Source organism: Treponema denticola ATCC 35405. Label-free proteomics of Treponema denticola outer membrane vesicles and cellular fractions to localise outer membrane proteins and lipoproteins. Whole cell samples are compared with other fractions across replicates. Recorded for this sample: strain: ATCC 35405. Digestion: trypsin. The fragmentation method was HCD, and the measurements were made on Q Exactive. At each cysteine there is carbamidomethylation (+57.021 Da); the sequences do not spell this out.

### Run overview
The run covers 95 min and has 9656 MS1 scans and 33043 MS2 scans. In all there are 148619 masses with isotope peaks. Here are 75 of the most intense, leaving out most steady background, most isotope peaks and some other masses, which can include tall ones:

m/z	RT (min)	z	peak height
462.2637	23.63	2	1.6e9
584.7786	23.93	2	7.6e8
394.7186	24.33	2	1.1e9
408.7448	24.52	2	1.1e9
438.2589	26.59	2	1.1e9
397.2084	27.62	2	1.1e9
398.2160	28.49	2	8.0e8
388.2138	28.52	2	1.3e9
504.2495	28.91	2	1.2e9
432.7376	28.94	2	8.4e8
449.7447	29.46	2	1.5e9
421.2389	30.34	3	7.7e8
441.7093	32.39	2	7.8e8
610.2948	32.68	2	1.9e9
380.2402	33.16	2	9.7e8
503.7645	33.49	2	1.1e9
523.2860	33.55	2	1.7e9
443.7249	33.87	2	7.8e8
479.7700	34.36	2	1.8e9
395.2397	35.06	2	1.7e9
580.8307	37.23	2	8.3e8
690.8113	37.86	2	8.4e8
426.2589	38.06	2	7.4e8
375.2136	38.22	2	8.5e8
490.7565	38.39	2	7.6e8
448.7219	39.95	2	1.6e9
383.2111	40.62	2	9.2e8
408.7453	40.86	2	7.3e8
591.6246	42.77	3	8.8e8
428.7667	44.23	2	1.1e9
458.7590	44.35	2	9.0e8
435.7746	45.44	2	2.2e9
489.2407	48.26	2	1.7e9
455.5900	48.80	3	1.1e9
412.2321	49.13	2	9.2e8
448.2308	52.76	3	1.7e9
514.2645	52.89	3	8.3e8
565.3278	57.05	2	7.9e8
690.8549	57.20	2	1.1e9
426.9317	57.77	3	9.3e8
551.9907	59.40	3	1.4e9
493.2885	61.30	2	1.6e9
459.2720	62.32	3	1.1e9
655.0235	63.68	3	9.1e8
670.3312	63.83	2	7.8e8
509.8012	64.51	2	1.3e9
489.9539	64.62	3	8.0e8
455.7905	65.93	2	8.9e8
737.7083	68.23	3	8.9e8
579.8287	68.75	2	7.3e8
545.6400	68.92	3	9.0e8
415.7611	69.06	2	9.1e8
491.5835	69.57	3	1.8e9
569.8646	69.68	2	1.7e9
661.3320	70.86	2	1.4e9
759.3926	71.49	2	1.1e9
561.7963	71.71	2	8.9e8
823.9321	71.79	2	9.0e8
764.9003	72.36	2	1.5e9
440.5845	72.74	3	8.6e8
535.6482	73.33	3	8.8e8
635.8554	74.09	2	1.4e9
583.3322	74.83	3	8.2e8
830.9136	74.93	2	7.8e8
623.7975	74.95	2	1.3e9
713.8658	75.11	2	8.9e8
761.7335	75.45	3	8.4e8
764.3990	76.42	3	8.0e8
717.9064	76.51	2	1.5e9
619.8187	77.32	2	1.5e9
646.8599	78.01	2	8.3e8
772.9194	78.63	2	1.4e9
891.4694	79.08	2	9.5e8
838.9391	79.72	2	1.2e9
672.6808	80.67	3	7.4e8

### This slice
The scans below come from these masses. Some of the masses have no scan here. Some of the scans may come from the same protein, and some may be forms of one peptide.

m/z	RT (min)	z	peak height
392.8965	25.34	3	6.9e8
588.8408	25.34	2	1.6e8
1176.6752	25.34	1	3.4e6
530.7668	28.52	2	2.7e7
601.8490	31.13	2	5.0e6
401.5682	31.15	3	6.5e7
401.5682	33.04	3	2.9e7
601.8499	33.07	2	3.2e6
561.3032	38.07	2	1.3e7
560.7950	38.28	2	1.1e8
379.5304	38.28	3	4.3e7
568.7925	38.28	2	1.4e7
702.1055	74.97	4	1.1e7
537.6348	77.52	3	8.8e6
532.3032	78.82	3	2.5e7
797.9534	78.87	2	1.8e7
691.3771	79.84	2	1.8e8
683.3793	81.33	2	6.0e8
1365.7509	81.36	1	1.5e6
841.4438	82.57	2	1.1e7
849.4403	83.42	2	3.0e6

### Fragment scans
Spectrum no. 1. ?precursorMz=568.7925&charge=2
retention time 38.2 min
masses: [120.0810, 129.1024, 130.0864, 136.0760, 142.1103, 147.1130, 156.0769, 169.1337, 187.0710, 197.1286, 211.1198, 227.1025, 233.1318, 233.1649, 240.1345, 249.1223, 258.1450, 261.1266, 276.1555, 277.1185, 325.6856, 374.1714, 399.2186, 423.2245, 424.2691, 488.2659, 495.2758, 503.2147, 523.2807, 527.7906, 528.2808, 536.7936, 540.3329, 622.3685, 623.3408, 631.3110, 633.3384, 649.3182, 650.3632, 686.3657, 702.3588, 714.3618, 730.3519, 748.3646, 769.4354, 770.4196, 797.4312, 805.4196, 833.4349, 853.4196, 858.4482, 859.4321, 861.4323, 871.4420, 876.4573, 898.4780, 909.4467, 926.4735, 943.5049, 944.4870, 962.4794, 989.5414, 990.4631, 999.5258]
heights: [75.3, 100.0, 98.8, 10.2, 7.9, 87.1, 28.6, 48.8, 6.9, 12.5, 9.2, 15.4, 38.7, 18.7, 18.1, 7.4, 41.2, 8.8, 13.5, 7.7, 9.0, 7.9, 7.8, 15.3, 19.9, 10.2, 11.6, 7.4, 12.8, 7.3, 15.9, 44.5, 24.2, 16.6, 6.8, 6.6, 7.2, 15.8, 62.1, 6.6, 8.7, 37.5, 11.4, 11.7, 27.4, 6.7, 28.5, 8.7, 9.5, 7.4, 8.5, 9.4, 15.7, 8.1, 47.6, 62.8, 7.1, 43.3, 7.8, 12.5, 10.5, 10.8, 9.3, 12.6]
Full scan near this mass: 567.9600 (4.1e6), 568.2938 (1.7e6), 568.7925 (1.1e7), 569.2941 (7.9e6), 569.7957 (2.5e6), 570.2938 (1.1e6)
Peptide candidates: {"M[Oxidation]LARPEFEK": "firm"}
From: LysM domain protein (TDE_0018, Q73RR7)
Ion assignments: 120.0810 [immonium F], 129.1024 [y1-18], 130.0864 [y1-17], 147.1130 [y1], 197.1286 [b2-64], 227.1025 [int PE], 233.1318 [a2], 249.1223 [int EF-28], 258.1450 [y2-18], 261.1266 [b2], 276.1555 [y2], 277.1185 [int EF], 374.1714 [int PEF], 423.2245 [y3], 424.2691 [b4-64], 488.2659 [b4], 495.2758 [y8(2+)], 503.2147 [int PEFE], 536.7936 [prec-64(2+)], 631.3110 [y5-18], 649.3182 [y5], 650.3632 [b6-64], 686.3657 [a6], 714.3618 [b6], 797.4312 [b7-64], 805.4196 [y6], 833.4349 [a7], 858.4482 [y7-18], 859.4321 [y7-17], 861.4323 [b7], 876.4573 [y7], 926.4735 [b8-64], 962.4794 [a8], 989.5414 [y8], 990.4631 [b8]

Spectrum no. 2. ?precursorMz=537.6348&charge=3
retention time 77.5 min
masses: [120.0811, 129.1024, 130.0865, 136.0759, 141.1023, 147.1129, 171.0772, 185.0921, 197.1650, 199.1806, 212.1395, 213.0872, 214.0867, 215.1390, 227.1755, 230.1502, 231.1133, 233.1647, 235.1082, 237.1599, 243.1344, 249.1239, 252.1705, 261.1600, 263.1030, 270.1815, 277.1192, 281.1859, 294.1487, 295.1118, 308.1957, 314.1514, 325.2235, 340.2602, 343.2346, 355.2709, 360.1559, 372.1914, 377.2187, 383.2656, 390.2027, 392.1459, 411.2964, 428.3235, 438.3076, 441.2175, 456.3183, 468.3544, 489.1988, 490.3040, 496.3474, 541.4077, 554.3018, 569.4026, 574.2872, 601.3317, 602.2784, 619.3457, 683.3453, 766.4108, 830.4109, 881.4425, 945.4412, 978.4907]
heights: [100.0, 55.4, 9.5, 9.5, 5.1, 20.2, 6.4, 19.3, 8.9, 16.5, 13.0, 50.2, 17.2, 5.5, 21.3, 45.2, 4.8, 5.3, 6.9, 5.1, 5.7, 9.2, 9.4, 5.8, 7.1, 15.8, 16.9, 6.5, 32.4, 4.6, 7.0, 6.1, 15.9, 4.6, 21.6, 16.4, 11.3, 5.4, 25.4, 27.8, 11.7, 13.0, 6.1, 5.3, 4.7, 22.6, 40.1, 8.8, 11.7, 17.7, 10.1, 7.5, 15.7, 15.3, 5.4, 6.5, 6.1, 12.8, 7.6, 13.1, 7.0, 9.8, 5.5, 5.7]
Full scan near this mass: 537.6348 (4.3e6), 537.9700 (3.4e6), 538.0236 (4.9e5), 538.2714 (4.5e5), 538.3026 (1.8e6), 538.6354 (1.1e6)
Peptide candidates: {"TKLLIPDFELFM[Oxidation]K": "firm"}
From: LysM domain protein (TDE_0018, Q73RR7)
Ion assignments: 120.0811 [immonium F], 129.1024 [y1-18], 130.0865 [y1-17], 147.1129 [y1], 185.0921 [int PD-28], 199.1806 [int LL-28], 212.1395 [b2-18], 213.0872 [int PD], 215.1390 [int EL-28], 227.1755 [int LL], 230.1502 [b2], 233.1647 [int LF-28], 235.1082 [int DF-28], 243.1344 [int EL], 261.1600 [int LF], 263.1030 [int DF], 277.1192 [y2-17], 294.1487 [y2], 295.1118 [int FM[Oxidation]], 325.2235 [b3-18], 340.2602 [int LLI], 343.2346 [b3], 355.2709 [int KLL], 360.1559 [int PDF], 372.1914 [int FEL-18], 377.2187 [y3-64], 390.2027 [int FEL], 392.1459 [int DFE], 428.3235 [a4], 438.3076 [b4-18], 441.2175 [y3], 456.3183 [b4], 468.3544 [int KLLI], 489.1988 [int PDFE], 490.3040 [y4-64], 541.4077 [a5], 554.3018 [y4], 569.4026 [b5], 619.3457 [y5-64], 683.3453 [y5], 766.4108 [y6-64], 830.4109 [y6], 881.4425 [y7-64], 945.4412 [y7], 978.4907 [y8-64]

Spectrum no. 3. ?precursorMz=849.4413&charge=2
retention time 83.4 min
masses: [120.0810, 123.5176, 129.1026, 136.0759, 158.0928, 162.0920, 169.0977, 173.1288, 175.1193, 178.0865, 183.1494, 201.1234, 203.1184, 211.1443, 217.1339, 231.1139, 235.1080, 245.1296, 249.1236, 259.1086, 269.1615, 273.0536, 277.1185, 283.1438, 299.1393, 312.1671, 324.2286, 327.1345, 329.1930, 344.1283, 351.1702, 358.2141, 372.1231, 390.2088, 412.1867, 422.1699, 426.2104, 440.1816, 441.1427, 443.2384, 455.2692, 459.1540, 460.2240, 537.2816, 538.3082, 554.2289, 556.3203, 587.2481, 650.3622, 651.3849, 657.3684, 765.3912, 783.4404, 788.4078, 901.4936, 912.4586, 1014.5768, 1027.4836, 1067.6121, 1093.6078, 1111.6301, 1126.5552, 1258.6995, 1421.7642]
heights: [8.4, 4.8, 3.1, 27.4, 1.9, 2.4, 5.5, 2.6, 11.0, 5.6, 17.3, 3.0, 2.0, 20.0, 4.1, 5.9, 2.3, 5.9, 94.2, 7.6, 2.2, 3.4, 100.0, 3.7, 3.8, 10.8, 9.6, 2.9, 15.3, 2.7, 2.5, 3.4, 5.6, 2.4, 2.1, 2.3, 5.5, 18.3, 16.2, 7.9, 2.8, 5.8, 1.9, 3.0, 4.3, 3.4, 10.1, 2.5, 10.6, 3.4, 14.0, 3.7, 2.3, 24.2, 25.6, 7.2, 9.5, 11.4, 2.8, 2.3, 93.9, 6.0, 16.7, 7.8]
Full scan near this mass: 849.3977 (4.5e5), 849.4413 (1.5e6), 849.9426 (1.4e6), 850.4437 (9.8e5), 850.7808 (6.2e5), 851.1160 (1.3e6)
Peptide candidates: {"[Acetyl]-AYYFPIIMTLNPGR": "fair"}
From: LysM domain protein (TDE_0018, Q73RR7), if the peptide is right
Ion assignments: 120.0810 [immonium F], 136.0759 [immonium Y], 158.0928 [y1-17], 175.1193 [y1], 183.1494 [int PI-28], 211.1443 [int PI], 217.1339 [int FP-28], 245.1296 [int FP], 249.1236 [a2], 259.1086 [b2-18], 277.1185 [b2], 299.1393 [int YY-28], 312.1671 [y3-17], 324.2286 [int PII], 327.1345 [int YY], 329.1930 [y3], 358.2141 [int FPI], 412.1867 [a3], 422.1699 [b3-18], 426.2104 [y4-17], 440.1816 [b3], 443.2384 [y4], 455.2692 [int PIIM], 460.2240 [int MTLN], 556.3203 [y5], 587.2481 [b4], 657.3684 [y6], 788.4078 [y7], 901.4936 [y8], 1014.5768 [y9], 1111.6301 [y10], 1258.6995 [y11], 1421.7642 [y12]

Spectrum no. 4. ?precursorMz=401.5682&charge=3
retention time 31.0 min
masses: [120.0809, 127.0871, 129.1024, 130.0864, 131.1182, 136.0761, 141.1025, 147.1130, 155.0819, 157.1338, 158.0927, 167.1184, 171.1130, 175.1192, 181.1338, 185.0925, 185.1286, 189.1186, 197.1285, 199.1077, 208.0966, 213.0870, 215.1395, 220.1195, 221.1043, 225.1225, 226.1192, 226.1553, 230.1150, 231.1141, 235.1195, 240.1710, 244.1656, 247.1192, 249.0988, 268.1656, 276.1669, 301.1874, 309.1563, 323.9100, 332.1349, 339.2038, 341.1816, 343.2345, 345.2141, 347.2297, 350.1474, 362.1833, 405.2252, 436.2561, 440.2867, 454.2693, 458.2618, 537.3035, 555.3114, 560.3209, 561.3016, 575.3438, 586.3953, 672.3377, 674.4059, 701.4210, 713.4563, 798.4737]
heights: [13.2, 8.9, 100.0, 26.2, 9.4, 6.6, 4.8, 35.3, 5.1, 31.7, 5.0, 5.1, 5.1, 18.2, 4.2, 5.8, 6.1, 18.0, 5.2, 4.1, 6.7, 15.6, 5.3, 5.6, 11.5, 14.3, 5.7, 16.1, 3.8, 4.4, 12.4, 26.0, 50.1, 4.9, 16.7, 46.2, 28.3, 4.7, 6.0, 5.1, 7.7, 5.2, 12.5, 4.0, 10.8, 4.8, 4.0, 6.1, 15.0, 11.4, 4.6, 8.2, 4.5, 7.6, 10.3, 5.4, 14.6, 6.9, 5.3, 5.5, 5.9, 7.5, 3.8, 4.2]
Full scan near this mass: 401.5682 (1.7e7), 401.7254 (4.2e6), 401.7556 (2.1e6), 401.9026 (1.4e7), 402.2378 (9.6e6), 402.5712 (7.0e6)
Peptide candidates: {"[Delta:H(2)C(2)]-IQHPDKLTPK": "good"}
From: LysM domain protein (TDE_0018, Q73RR7)
Ion assignments: 129.1024 [y1-18], 130.0864 [y1-17], 147.1130 [y1], 226.1553 [y2-18], 240.1710 [a2], 244.1656 [y2], 268.1656 [b2], 309.1563 [b5(2+)], 341.1816 [int PDK], 343.2345 [int KLT], 345.2141 [y3], 350.1474 [int HPD], 405.2252 [b3], 440.2867 [y4-18], 454.2693 [int PDKL], 458.2618 [int DKLT], 555.3114 [int PDKLT], 586.3953 [y5], 701.4210 [y6], 798.4737 [y7]

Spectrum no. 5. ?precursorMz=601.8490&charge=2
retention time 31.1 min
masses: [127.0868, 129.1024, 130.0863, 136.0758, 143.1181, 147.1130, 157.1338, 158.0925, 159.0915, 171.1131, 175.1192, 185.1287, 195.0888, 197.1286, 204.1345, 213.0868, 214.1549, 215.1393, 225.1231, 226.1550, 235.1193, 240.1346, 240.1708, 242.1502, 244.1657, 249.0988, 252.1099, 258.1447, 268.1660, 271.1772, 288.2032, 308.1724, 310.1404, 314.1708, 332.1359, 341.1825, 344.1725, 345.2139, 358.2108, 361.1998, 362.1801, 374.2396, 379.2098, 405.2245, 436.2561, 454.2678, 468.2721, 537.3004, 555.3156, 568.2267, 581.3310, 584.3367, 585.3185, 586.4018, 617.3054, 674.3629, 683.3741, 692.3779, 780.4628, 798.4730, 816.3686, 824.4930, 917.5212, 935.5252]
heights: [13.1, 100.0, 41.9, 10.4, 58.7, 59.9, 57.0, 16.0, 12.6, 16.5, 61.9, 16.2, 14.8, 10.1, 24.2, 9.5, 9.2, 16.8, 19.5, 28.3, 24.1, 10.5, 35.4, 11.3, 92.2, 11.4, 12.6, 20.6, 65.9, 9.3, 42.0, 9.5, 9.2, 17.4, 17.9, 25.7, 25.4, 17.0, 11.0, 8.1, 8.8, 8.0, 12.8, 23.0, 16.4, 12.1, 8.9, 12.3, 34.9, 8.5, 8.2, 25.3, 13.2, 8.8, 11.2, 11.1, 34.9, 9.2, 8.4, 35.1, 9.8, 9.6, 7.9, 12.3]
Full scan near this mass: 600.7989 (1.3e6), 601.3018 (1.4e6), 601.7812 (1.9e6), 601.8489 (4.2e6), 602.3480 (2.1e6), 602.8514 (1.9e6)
The same neutral mass as scan 4, in a different charge state and at about the same time. Shared peaks include that scan's b2, b3, y1, y2, y3 and y7.
Peptide candidates: {"[Delta:H(2)C(2)]-IQHPDKLTPK": "good"}
From: LysM domain protein (TDE_0018, Q73RR7)
Ion assignments: 129.1024 [y1-18], 130.0863 [y1-17], 147.1130 [y1], 226.1550 [y2-18], 240.1708 [a2], 244.1657 [y2], 268.1660 [b2], 341.1825 [int PDK], 345.2139 [y3], 405.2245 [b3], 454.2678 [int PDKL], 468.2721 [y8(2+)], 555.3156 [int PDKLT], 617.3054 [b5], 780.4628 [y7-18], 798.4730 [y7], 917.5212 [y8-18], 935.5252 [y8]

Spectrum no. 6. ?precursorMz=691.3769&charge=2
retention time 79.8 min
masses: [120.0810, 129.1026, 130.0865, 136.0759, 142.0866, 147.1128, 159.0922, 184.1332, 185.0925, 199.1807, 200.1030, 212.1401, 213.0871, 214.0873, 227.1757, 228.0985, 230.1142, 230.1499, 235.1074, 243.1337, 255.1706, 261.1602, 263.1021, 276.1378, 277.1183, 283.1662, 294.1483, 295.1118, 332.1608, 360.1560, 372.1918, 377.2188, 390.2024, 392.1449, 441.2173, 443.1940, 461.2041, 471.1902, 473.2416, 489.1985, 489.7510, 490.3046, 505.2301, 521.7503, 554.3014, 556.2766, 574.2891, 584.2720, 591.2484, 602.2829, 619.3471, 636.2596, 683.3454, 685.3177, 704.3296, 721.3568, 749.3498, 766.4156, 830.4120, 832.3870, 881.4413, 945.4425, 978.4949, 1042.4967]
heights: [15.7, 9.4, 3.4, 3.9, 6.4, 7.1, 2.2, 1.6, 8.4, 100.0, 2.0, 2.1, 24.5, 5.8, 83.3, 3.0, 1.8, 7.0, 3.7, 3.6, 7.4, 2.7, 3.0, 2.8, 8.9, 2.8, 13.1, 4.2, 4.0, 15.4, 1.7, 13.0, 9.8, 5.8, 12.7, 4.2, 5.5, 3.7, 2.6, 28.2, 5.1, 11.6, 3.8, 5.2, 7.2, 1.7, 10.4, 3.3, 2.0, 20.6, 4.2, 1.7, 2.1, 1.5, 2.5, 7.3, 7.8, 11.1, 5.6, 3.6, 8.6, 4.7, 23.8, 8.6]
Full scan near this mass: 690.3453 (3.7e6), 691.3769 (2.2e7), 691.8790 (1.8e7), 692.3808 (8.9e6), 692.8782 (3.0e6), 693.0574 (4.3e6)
Against scan 2, the neutral mass is about 229.14 Da lighter. The peaks in common include scan 2's y1, y2, y3, y4, y5, y6 and y7. Moved by the same mass: scan 2's b4 to 227.1757 (b2 here).
Peptide candidates: {"LLIPDFELFM[Oxidation]K": "firm"}
From: LysM domain protein (TDE_0018, Q73RR7)
Ion assignments: 120.0810 [immonium F], 129.1026 [y1-18], 130.0865 [y1-17], 147.1128 [y1], 185.0925 [int PD-28], 199.1807 [a2], 213.0871 [int PD], 227.1757 [b2], 230.1499 [y2-64], 235.1074 [int DF-28], 243.1337 [int EL], 261.1602 [int LF], 263.1021 [int DF], 276.1378 [y2-18], 277.1183 [int FE], 294.1483 [y2], 295.1118 [int FM[Oxidation]], 360.1560 [int PDF], 372.1918 [int FEL-18], 377.2188 [y3-64], 390.2024 [int FEL], 392.1449 [int DFE], 441.2173 [y3], 473.2416 [int IPDF], 489.1985 [int PDFE], 489.7510 [y8-64(2+)], 490.3046 [y4-64], 505.2301 [int DFEL], 521.7503 [y8(2+)], 554.3014 [y4], 602.2829 [int PDFEL], 619.3471 [y5-64], 683.3454 [y5], 749.3498 [int PDFELF], 766.4156 [y6-64], 830.4120 [y6], 881.4413 [y7-64], 945.4425 [y7], 978.4949 [y8-64], 1042.4967 [y8]

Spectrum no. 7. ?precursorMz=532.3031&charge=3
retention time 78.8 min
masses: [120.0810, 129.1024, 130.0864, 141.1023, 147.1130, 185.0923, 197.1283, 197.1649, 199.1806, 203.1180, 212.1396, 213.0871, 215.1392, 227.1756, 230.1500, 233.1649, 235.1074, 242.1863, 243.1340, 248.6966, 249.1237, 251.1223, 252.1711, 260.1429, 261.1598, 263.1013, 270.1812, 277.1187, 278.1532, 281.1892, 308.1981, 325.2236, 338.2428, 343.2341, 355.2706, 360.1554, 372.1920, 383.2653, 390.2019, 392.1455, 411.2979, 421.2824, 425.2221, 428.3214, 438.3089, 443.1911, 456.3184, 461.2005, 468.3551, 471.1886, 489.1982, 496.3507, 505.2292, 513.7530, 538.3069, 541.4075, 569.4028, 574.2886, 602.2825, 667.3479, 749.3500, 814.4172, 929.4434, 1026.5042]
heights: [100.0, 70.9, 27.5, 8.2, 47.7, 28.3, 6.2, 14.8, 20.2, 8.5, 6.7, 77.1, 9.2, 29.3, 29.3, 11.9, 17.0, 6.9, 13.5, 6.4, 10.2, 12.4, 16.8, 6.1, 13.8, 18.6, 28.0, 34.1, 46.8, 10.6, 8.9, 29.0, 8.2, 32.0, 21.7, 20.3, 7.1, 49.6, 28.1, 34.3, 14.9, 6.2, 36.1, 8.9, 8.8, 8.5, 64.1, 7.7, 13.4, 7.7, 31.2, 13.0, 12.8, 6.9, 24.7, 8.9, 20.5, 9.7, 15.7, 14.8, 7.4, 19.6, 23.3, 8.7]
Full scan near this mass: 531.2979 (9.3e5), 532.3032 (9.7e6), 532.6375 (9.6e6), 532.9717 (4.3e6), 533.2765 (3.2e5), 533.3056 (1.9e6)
Against scan 2, this peptide measures about 16.00 Da lighter. Shared peaks include scan 2's b2, b3, b4, b5 and y1. Moved by the same mass: that scan's y2 to 278.1532, y3 to 425.2221, y4 to 538.3069, y5 to 667.3479, y6 to 814.4172.
Peptide candidates: {"TKLLIPDFELFMK": "firm"}
From: LysM domain protein (TDE_0018, Q73RR7)
Ion assignments: 120.0810 [immonium F], 129.1024 [y1-18], 130.0864 [y1-17], 147.1130 [y1], 185.0923 [int PD-28], 199.1806 [int LL-28], 212.1396 [b2-18], 213.0871 [int PD], 215.1392 [int EL-28], 227.1756 [int LL], 230.1500 [b2], 233.1649 [int LF-28], 235.1074 [int DF-28], 242.1863 [int KL], 243.1340 [int EL], 249.1237 [int FE-28], 260.1429 [y2-18], 261.1598 [int LF], 263.1013 [int DF], 277.1187 [int FE], 278.1532 [y2], 325.2236 [b3-18], 343.2341 [b3], 355.2706 [int KLL], 360.1554 [int PDF], 372.1920 [int FEL-18], 390.2019 [int FEL], 392.1455 [int DFE], 425.2221 [y3], 428.3214 [a4], 438.3089 [b4-18], 456.3184 [b4], 468.3551 [int KLLI], 489.1982 [int PDFE], 505.2292 [int DFEL], 513.7530 [y8(2+)], 538.3069 [y4], 541.4075 [a5], 569.4028 [b5], 602.2825 [int PDFEL], 667.3479 [y5], 749.3500 [int PDFELF], 814.4172 [y6], 929.4434 [y7], 1026.5042 [y8]

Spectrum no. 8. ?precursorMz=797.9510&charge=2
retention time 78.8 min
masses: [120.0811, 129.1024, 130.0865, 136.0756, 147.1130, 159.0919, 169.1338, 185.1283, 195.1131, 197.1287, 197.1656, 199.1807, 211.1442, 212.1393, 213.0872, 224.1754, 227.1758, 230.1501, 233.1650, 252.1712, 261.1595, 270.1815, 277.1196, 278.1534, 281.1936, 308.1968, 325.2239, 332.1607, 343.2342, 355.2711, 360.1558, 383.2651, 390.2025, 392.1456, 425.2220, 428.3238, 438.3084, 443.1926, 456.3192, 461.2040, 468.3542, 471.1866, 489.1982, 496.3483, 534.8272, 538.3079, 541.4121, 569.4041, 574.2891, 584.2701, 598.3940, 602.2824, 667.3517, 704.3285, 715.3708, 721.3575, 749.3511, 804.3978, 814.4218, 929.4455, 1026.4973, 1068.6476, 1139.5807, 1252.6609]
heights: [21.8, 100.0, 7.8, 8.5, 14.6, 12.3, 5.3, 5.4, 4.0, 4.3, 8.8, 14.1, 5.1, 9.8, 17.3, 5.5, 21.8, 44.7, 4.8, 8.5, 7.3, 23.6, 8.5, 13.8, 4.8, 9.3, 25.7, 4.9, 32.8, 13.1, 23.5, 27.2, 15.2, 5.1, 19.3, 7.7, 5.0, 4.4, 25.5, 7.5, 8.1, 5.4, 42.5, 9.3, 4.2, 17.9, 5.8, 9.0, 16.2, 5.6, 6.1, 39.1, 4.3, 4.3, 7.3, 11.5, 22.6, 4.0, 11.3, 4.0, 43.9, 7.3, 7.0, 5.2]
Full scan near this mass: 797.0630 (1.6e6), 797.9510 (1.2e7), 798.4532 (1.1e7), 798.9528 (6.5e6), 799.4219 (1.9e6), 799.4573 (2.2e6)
Same neutral mass as scan 7, at another charge and at about the same time. The peaks in common include scan 7's y1, y2, y3, y4, y5, y6, y7 and y8.
Peptide candidates: {"TKLLIPDFELFMK": "firm"}
From: LysM domain protein (TDE_0018, Q73RR7)
Ion assignments: 120.0811 [immonium F], 129.1024 [y1-18], 130.0865 [y1-17], 147.1130 [y1], 212.1393 [b2-18], 230.1501 [b2], 278.1534 [y2], 325.2239 [b3-18], 343.2342 [b3], 355.2711 [int KLL], 360.1558 [int PDF], 390.2025 [int FEL], 392.1456 [int DFE], 425.2220 [y3], 428.3238 [a4], 438.3084 [b4-18], 456.3192 [b4], 468.3542 [int KLLI], 489.1982 [int PDFE], 538.3079 [y4], 569.4041 [b5], 602.2824 [int PDFEL], 667.3517 [y5], 749.3511 [int PDFELF], 814.4218 [y6], 929.4455 [y7], 1026.4973 [y8], 1139.5807 [y9], 1252.6609 [y10]

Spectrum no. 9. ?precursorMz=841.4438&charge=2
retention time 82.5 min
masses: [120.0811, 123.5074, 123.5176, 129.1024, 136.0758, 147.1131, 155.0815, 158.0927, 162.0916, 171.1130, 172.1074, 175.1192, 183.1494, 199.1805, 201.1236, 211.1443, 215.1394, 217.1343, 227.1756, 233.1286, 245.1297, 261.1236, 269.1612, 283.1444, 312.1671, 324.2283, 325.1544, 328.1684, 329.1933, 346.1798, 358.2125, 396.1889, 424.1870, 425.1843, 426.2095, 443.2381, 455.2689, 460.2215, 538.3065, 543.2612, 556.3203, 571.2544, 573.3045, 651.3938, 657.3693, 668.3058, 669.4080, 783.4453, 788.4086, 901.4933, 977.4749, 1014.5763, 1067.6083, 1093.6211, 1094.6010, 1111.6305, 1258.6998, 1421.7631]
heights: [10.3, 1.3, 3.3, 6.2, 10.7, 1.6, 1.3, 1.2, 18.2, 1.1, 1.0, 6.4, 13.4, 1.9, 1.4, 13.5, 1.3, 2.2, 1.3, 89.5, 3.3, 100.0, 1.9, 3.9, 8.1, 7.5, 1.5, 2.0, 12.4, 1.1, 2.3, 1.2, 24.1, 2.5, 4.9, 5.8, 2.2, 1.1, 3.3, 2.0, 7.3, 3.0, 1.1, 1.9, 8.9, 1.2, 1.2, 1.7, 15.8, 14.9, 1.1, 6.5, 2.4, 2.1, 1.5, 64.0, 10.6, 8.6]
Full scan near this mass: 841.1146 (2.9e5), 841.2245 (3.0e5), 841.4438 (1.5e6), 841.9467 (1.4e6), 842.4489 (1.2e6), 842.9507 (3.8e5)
Peptide candidates: {"[Delta:H(2)C(2)]-AYYFPIIMTLNPGR": "good"}
From: LysM domain protein (TDE_0018, Q73RR7)
Ion assignments: 120.0811 [immonium F], 136.0758 [immonium Y], 155.0815 [int PG], 158.0927 [y1-17], 175.1192 [y1], 183.1494 [int PI-28], 199.1805 [int II-28], 211.1443 [int PI], 215.1394 [int TL], 217.1343 [int FP-28], 227.1756 [int II], 233.1286 [a2], 245.1297 [int FP], 261.1236 [b2], 312.1671 [y3-17], 324.2283 [int PII], 328.1684 [int IMT-18], 329.1933 [y3], 346.1798 [int IMT], 358.2125 [int FPI], 396.1889 [a3], 424.1870 [b3], 426.2095 [y4-17], 443.2381 [y4], 455.2689 [int PIIM], 460.2215 [int MTLN], 543.2612 [a4], 556.3203 [y5], 571.2544 [b4], 657.3693 [y6], 668.3058 [b5], 788.4086 [y7], 901.4933 [y8], 1014.5763 [y9], 1093.6211 [y10-18], 1094.6010 [y10-17], 1111.6305 [y10], 1258.6998 [y11], 1421.7631 [y12]

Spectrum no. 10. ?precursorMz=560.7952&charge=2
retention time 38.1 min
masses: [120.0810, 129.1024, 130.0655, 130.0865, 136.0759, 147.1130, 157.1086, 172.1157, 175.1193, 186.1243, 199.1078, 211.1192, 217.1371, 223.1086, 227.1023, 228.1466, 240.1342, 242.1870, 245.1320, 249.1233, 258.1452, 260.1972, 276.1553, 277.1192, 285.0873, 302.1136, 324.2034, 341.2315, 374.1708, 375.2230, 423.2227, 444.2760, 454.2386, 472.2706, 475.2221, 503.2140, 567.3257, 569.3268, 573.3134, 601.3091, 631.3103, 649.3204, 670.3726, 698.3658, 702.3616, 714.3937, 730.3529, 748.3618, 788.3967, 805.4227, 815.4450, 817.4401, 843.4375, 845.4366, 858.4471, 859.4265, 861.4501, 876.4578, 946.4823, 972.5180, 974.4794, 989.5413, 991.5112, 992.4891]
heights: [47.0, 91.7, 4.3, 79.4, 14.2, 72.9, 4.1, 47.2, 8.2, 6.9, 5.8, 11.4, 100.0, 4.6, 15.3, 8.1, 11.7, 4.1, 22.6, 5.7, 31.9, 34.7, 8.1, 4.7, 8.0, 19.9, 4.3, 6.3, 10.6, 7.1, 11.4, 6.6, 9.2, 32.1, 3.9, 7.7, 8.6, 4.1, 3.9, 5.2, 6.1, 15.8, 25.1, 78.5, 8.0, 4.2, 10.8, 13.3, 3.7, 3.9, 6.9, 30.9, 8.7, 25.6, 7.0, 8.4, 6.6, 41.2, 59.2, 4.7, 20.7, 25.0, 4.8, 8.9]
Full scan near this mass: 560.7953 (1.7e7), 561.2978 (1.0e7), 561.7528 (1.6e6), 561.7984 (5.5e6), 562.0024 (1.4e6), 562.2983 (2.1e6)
Compared with scan 1, this peptide measures about 15.99 Da lighter. The peaks in common include scan 1's y1, y2, y3, y5, y6, y7 and y8. Moved by the same mass: that scan's b2 to 245.1320, b4 to 472.2706, b6 to 698.3658, b7 to 845.4366, b8 to 974.4794.
Peptide candidates: {"MLARPEFEK": "firm"}
From: LysM domain protein (TDE_0018, Q73RR7)
Ion assignments: 120.0810 [immonium F], 129.1024 [y1-18], 130.0865 [y1-17], 147.1130 [y1], 199.1078 [int PE-28], 217.1371 [a2], 227.1023 [int PE], 228.1466 [int AR], 245.1320 [b2], 249.1233 [int EF-28], 258.1452 [y2-18], 276.1553 [y2], 277.1192 [int EF], 341.2315 [int LAR], 374.1708 [int PEF], 423.2227 [y3], 444.2760 [a4], 454.2386 [int ARPE], 472.2706 [b4], 503.2140 [int PEFE], 569.3268 [b5], 631.3103 [y5-18], 649.3204 [y5], 670.3726 [a6], 698.3658 [b6], 788.3967 [y6-17], 805.4227 [y6], 817.4401 [a7], 845.4366 [b7], 858.4471 [y7-18], 859.4265 [y7-17], 876.4578 [y7], 946.4823 [a8], 972.5180 [y8-17], 974.4794 [b8], 989.5413 [y8]

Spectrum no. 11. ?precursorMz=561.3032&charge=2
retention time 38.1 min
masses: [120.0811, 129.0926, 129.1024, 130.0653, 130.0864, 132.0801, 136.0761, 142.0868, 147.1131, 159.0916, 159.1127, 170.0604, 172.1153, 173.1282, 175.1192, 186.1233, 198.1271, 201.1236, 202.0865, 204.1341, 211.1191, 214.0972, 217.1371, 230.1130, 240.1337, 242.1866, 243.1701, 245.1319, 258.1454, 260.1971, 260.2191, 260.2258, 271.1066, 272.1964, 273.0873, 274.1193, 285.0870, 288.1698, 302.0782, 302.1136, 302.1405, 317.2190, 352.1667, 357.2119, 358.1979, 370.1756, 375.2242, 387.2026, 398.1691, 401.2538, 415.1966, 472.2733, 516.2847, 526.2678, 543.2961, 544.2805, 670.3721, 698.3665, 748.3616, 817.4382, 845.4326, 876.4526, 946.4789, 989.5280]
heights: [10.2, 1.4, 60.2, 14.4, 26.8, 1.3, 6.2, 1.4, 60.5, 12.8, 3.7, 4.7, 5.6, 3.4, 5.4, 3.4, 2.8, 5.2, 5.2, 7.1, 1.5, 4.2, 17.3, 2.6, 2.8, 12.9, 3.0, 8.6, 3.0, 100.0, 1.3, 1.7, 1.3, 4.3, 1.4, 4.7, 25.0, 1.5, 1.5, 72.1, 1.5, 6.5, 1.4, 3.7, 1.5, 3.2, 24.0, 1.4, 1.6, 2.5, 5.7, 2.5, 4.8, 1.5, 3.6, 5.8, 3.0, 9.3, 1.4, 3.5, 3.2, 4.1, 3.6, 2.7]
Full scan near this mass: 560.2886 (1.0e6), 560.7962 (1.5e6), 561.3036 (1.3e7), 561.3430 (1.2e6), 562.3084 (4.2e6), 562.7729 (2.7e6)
Peptide candidates: {"MLARPEFEK at M+1": "good"}
From: LysM domain protein (TDE_0018, Q73RR7)
Ion assignments: 120.0811 [immonium F], 129.1024 [y1-18], 130.0864 [y1-17], 147.1131 [y1], 217.1371 [a2], 245.1319 [b2], 258.1454 [y2-18], 288.1698 [a3], 472.2733 [b4], 670.3721 [a6], 698.3665 [b6], 817.4382 [a7], 845.4326 [b7], 876.4526 [y7]

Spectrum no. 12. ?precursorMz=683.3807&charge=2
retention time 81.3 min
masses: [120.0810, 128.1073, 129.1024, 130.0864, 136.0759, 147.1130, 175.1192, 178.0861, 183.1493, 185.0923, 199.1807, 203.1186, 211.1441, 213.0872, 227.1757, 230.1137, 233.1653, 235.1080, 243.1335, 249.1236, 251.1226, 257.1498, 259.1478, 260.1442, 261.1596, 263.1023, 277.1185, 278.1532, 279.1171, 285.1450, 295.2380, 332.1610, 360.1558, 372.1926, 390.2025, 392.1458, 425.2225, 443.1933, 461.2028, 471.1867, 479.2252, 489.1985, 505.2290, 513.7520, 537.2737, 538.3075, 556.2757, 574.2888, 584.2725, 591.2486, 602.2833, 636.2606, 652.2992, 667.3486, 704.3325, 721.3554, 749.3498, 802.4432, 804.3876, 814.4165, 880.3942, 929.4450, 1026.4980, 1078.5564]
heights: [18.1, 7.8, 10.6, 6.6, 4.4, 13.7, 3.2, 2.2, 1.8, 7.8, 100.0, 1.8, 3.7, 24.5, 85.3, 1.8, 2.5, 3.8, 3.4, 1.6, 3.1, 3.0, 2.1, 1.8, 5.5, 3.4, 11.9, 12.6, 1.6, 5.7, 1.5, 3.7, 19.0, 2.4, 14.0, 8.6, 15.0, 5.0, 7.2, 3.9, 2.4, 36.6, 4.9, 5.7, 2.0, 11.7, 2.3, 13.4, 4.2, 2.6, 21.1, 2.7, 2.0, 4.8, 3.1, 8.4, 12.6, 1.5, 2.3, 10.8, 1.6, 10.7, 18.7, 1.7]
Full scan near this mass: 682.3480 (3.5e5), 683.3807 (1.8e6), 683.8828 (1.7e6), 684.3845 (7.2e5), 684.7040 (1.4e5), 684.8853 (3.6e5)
Compared with scan 6, this peptide measures about 15.99 Da lighter. Shared peaks include scan 6's b2 and y1. Shifted by that mass: that scan's y2 to 278.1532, y3 to 425.2225, y4 to 538.3075, y5 to 667.3486, y6 to 814.4165.
Peptide candidates: {"LLIPDFELFMK": "firm"}
From: LysM domain protein (TDE_0018, Q73RR7)
Ion assignments: 120.0810 [immonium F], 129.1024 [y1-18], 130.0864 [y1-17], 147.1130 [y1], 183.1493 [int IP-28], 185.0923 [int PD-28], 199.1807 [a2], 211.1441 [int IP], 213.0872 [int PD], 227.1757 [b2], 233.1653 [int LF-28], 235.1080 [int DF-28], 243.1335 [int EL], 249.1236 [int FE-28], 251.1226 [int FM-28], 260.1442 [y2-18], 261.1596 [int LF], 263.1023 [int DF], 277.1185 [int FE], 278.1532 [y2], 279.1171 [int FM], 360.1558 [int PDF], 372.1926 [int FEL-18], 390.2025 [int FEL], 392.1458 [int DFE], 425.2225 [y3], 489.1985 [int PDFE], 505.2290 [int DFEL], 513.7520 [y8(2+)], 537.2737 [int FELF], 538.3075 [y4], 602.2833 [int PDFEL], 667.3486 [y5], 749.3498 [int PDFELF], 814.4165 [y6], 929.4450 [y7], 1026.4980 [y8]

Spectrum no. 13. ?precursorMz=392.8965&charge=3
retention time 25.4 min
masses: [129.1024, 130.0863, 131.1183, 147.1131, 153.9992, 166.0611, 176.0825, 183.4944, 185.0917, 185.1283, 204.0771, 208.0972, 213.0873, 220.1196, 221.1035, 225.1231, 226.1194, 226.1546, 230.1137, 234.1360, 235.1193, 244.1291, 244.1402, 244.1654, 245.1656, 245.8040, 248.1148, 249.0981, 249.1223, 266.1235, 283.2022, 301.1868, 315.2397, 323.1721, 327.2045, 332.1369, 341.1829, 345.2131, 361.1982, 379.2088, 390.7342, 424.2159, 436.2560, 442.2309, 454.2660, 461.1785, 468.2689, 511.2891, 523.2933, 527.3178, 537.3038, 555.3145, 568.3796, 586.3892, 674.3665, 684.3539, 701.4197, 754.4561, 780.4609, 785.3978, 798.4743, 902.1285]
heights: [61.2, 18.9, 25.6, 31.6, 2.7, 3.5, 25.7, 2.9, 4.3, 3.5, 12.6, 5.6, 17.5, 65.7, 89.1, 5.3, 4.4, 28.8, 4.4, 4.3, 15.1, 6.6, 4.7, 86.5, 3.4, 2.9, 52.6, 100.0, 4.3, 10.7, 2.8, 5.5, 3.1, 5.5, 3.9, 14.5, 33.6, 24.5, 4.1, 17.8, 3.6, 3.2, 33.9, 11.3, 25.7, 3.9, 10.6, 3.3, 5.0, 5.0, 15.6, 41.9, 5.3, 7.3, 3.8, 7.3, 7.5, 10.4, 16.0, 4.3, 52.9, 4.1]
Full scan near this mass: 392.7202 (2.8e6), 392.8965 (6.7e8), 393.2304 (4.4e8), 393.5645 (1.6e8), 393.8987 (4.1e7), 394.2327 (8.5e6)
Against scan 4, the neutral mass is about 26.02 Da lighter. The peaks in common include that scan's y1, y2, y3, y5, y6 and y7. Shifted by that mass: scan 4's b3 to 379.2088.
Peptide candidates: {"IQHPDKLTPK": "firm"}
From: LysM domain protein (TDE_0018, Q73RR7)
Ion assignments: 129.1024 [y1-18], 130.0863 [y1-17], 147.1131 [y1], 225.1231 [b2-17], 226.1546 [y2-18], 244.1654 [y2], 327.2045 [y3-18], 341.1829 [int PDK], 345.2131 [y3], 361.1982 [b3-18], 379.2088 [b3], 390.7342 [y7-18(2+)], 454.2660 [int PDKL], 468.2689 [y8(2+)], 523.2933 [y9-18(2+)], 555.3145 [int PDKLT], 568.3796 [y5-18], 586.3892 [y5], 701.4197 [y6], 780.4609 [y7-18], 798.4743 [y7]

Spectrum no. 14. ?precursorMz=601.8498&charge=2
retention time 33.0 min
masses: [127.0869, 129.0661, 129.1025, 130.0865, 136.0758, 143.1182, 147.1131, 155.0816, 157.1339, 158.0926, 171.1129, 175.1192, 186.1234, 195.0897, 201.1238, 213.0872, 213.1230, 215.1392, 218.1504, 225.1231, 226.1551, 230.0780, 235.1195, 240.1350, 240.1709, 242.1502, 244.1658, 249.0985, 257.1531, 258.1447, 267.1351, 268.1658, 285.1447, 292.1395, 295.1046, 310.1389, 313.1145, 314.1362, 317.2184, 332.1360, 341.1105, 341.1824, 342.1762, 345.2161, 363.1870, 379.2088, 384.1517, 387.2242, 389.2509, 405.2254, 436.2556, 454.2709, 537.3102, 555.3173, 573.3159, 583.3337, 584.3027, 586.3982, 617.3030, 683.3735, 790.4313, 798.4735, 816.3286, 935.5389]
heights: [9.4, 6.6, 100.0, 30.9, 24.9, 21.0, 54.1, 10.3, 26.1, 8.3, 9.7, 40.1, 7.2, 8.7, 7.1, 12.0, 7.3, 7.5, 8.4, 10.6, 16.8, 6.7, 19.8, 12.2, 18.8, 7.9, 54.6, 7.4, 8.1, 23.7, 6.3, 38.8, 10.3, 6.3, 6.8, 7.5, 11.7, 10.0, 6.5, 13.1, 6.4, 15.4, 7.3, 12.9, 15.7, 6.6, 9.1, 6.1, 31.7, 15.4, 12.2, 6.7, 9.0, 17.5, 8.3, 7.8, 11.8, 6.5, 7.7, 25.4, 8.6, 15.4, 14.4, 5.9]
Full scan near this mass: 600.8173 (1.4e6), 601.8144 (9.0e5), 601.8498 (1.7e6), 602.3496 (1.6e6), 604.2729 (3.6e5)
Same precursor as scan 5, but 2 min later. Shared peaks include that scan's b2, b3, b5, y1, y2, y3, y7 and y8.
Peptide candidates: {"[Delta:H(2)C(2)]-IQHPDKLTPK": "good"}
From: LysM domain protein (TDE_0018, Q73RR7)
Ion assignments: 129.1025 [y1-18], 130.0865 [y1-17], 147.1131 [y1], 226.1551 [y2-18], 240.1709 [a2], 244.1658 [y2], 268.1658 [b2], 341.1824 [int PDK], 345.2161 [y3], 405.2254 [b3], 555.3173 [int PDKLT], 586.3982 [y5], 617.3030 [b5], 798.4735 [y7], 935.5389 [y8]

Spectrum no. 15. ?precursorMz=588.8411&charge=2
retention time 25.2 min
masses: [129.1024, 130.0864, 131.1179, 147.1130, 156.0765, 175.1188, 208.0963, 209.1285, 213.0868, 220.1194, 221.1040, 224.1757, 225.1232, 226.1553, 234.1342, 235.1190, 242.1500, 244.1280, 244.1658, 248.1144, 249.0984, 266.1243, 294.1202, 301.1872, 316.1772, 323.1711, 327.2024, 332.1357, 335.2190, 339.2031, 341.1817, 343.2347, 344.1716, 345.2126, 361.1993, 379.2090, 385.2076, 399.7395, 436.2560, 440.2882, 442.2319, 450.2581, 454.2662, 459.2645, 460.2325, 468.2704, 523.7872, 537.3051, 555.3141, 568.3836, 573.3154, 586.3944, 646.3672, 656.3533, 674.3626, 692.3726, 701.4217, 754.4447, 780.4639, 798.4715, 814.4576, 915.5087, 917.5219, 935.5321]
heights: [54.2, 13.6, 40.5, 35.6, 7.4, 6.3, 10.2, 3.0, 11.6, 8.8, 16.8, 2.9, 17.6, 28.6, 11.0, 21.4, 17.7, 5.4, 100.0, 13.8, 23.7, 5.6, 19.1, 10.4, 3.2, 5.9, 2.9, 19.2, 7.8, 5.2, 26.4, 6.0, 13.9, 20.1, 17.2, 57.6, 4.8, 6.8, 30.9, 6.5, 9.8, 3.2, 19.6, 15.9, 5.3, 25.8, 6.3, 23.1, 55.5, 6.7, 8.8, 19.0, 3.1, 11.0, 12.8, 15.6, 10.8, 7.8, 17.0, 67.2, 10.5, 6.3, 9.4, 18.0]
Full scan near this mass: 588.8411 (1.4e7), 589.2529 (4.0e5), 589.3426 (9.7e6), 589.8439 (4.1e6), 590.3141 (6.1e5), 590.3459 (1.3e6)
Same neutral mass as scan 13, in a different charge state and at about the same time. The peaks in common include that scan's b3, y1, y2, y3, y5, y6, y7 and y8(2+).
Peptide candidates: {"IQHPDKLTPK": "firm"}
From: LysM domain protein (TDE_0018, Q73RR7)
Ion assignments: 129.1024 [y1-18], 130.0864 [y1-17], 147.1130 [y1], 213.0868 [int PD], 225.1232 [b2-17], 226.1553 [y2-18], 235.1190 [int HP], 242.1500 [b2], 244.1280 [int DK], 244.1658 [y2], 266.1243 [int QH], 327.2024 [y3-18], 341.1817 [int PDK], 343.2347 [int KLT], 345.2126 [y3], 361.1993 [b3-18], 379.2090 [b3], 399.7395 [y7(2+)], 440.2882 [y4-18], 454.2662 [int PDKL], 459.2645 [y8-18(2+)], 468.2704 [y8(2+)], 523.7872 [y9-17(2+)], 555.3141 [int PDKLT], 568.3836 [y5-18], 586.3944 [y5], 701.4217 [y6], 780.4639 [y7-18], 798.4715 [y7], 814.4576 [b7-18], 915.5087 [b8-18], 917.5219 [y8-18], 935.5321 [y8]

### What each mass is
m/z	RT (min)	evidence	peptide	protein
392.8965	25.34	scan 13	IQHPDKLTPK	LysM domain protein (Q73RR7)
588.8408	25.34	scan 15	IQHPDKLTPK	LysM domain protein (Q73RR7)
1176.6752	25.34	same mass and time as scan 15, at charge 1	IQHPDKLTPK	LysM domain protein (Q73RR7)
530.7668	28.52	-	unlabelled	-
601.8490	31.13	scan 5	[Delta:H(2)C(2)]-IQHPDKLTPK	LysM domain protein (Q73RR7)
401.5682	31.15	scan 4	[Delta:H(2)C(2)]-IQHPDKLTPK	LysM domain protein (Q73RR7)
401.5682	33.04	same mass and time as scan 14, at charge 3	[Delta:H(2)C(2)]-IQHPDKLTPK	LysM domain protein (Q73RR7)
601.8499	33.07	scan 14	[Delta:H(2)C(2)]-IQHPDKLTPK	LysM domain protein (Q73RR7)
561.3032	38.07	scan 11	MLARPEFEK at M+1	LysM domain protein (Q73RR7)
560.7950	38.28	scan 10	MLARPEFEK	LysM domain protein (Q73RR7)
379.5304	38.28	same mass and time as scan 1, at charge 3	M[Oxidation]LARPEFEK	LysM domain protein (Q73RR7)
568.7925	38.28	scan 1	M[Oxidation]LARPEFEK	LysM domain protein (Q73RR7)
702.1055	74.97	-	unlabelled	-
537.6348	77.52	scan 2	TKLLIPDFELFM[Oxidation]K	LysM domain protein (Q73RR7)
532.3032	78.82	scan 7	TKLLIPDFELFMK	LysM domain protein (Q73RR7)
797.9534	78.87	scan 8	TKLLIPDFELFMK	LysM domain protein (Q73RR7)
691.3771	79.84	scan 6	LLIPDFELFM[Oxidation]K	LysM domain protein (Q73RR7)
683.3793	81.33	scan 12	LLIPDFELFMK	LysM domain protein (Q73RR7)
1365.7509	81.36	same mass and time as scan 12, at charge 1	LLIPDFELFMK	LysM domain protein (Q73RR7)
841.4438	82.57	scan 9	[Delta:H(2)C(2)]-AYYFPIIMTLNPGR	LysM domain protein (Q73RR7)
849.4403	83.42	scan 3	[Acetyl]-AYYFPIIMTLNPGR (uncertain)	LysM domain protein (Q73RR7), if the peptide is right

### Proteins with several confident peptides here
- Scans 1, 2, 4, 5, 6, 7, 8, 9, 10, 11, 12, 13, 14 and 15: 5 peptides of LysM domain protein (TDE_0018, Q73RR7). These scans cover residues 92-128 and 134-142 of its 166 residues. Scan 3 may belong here too.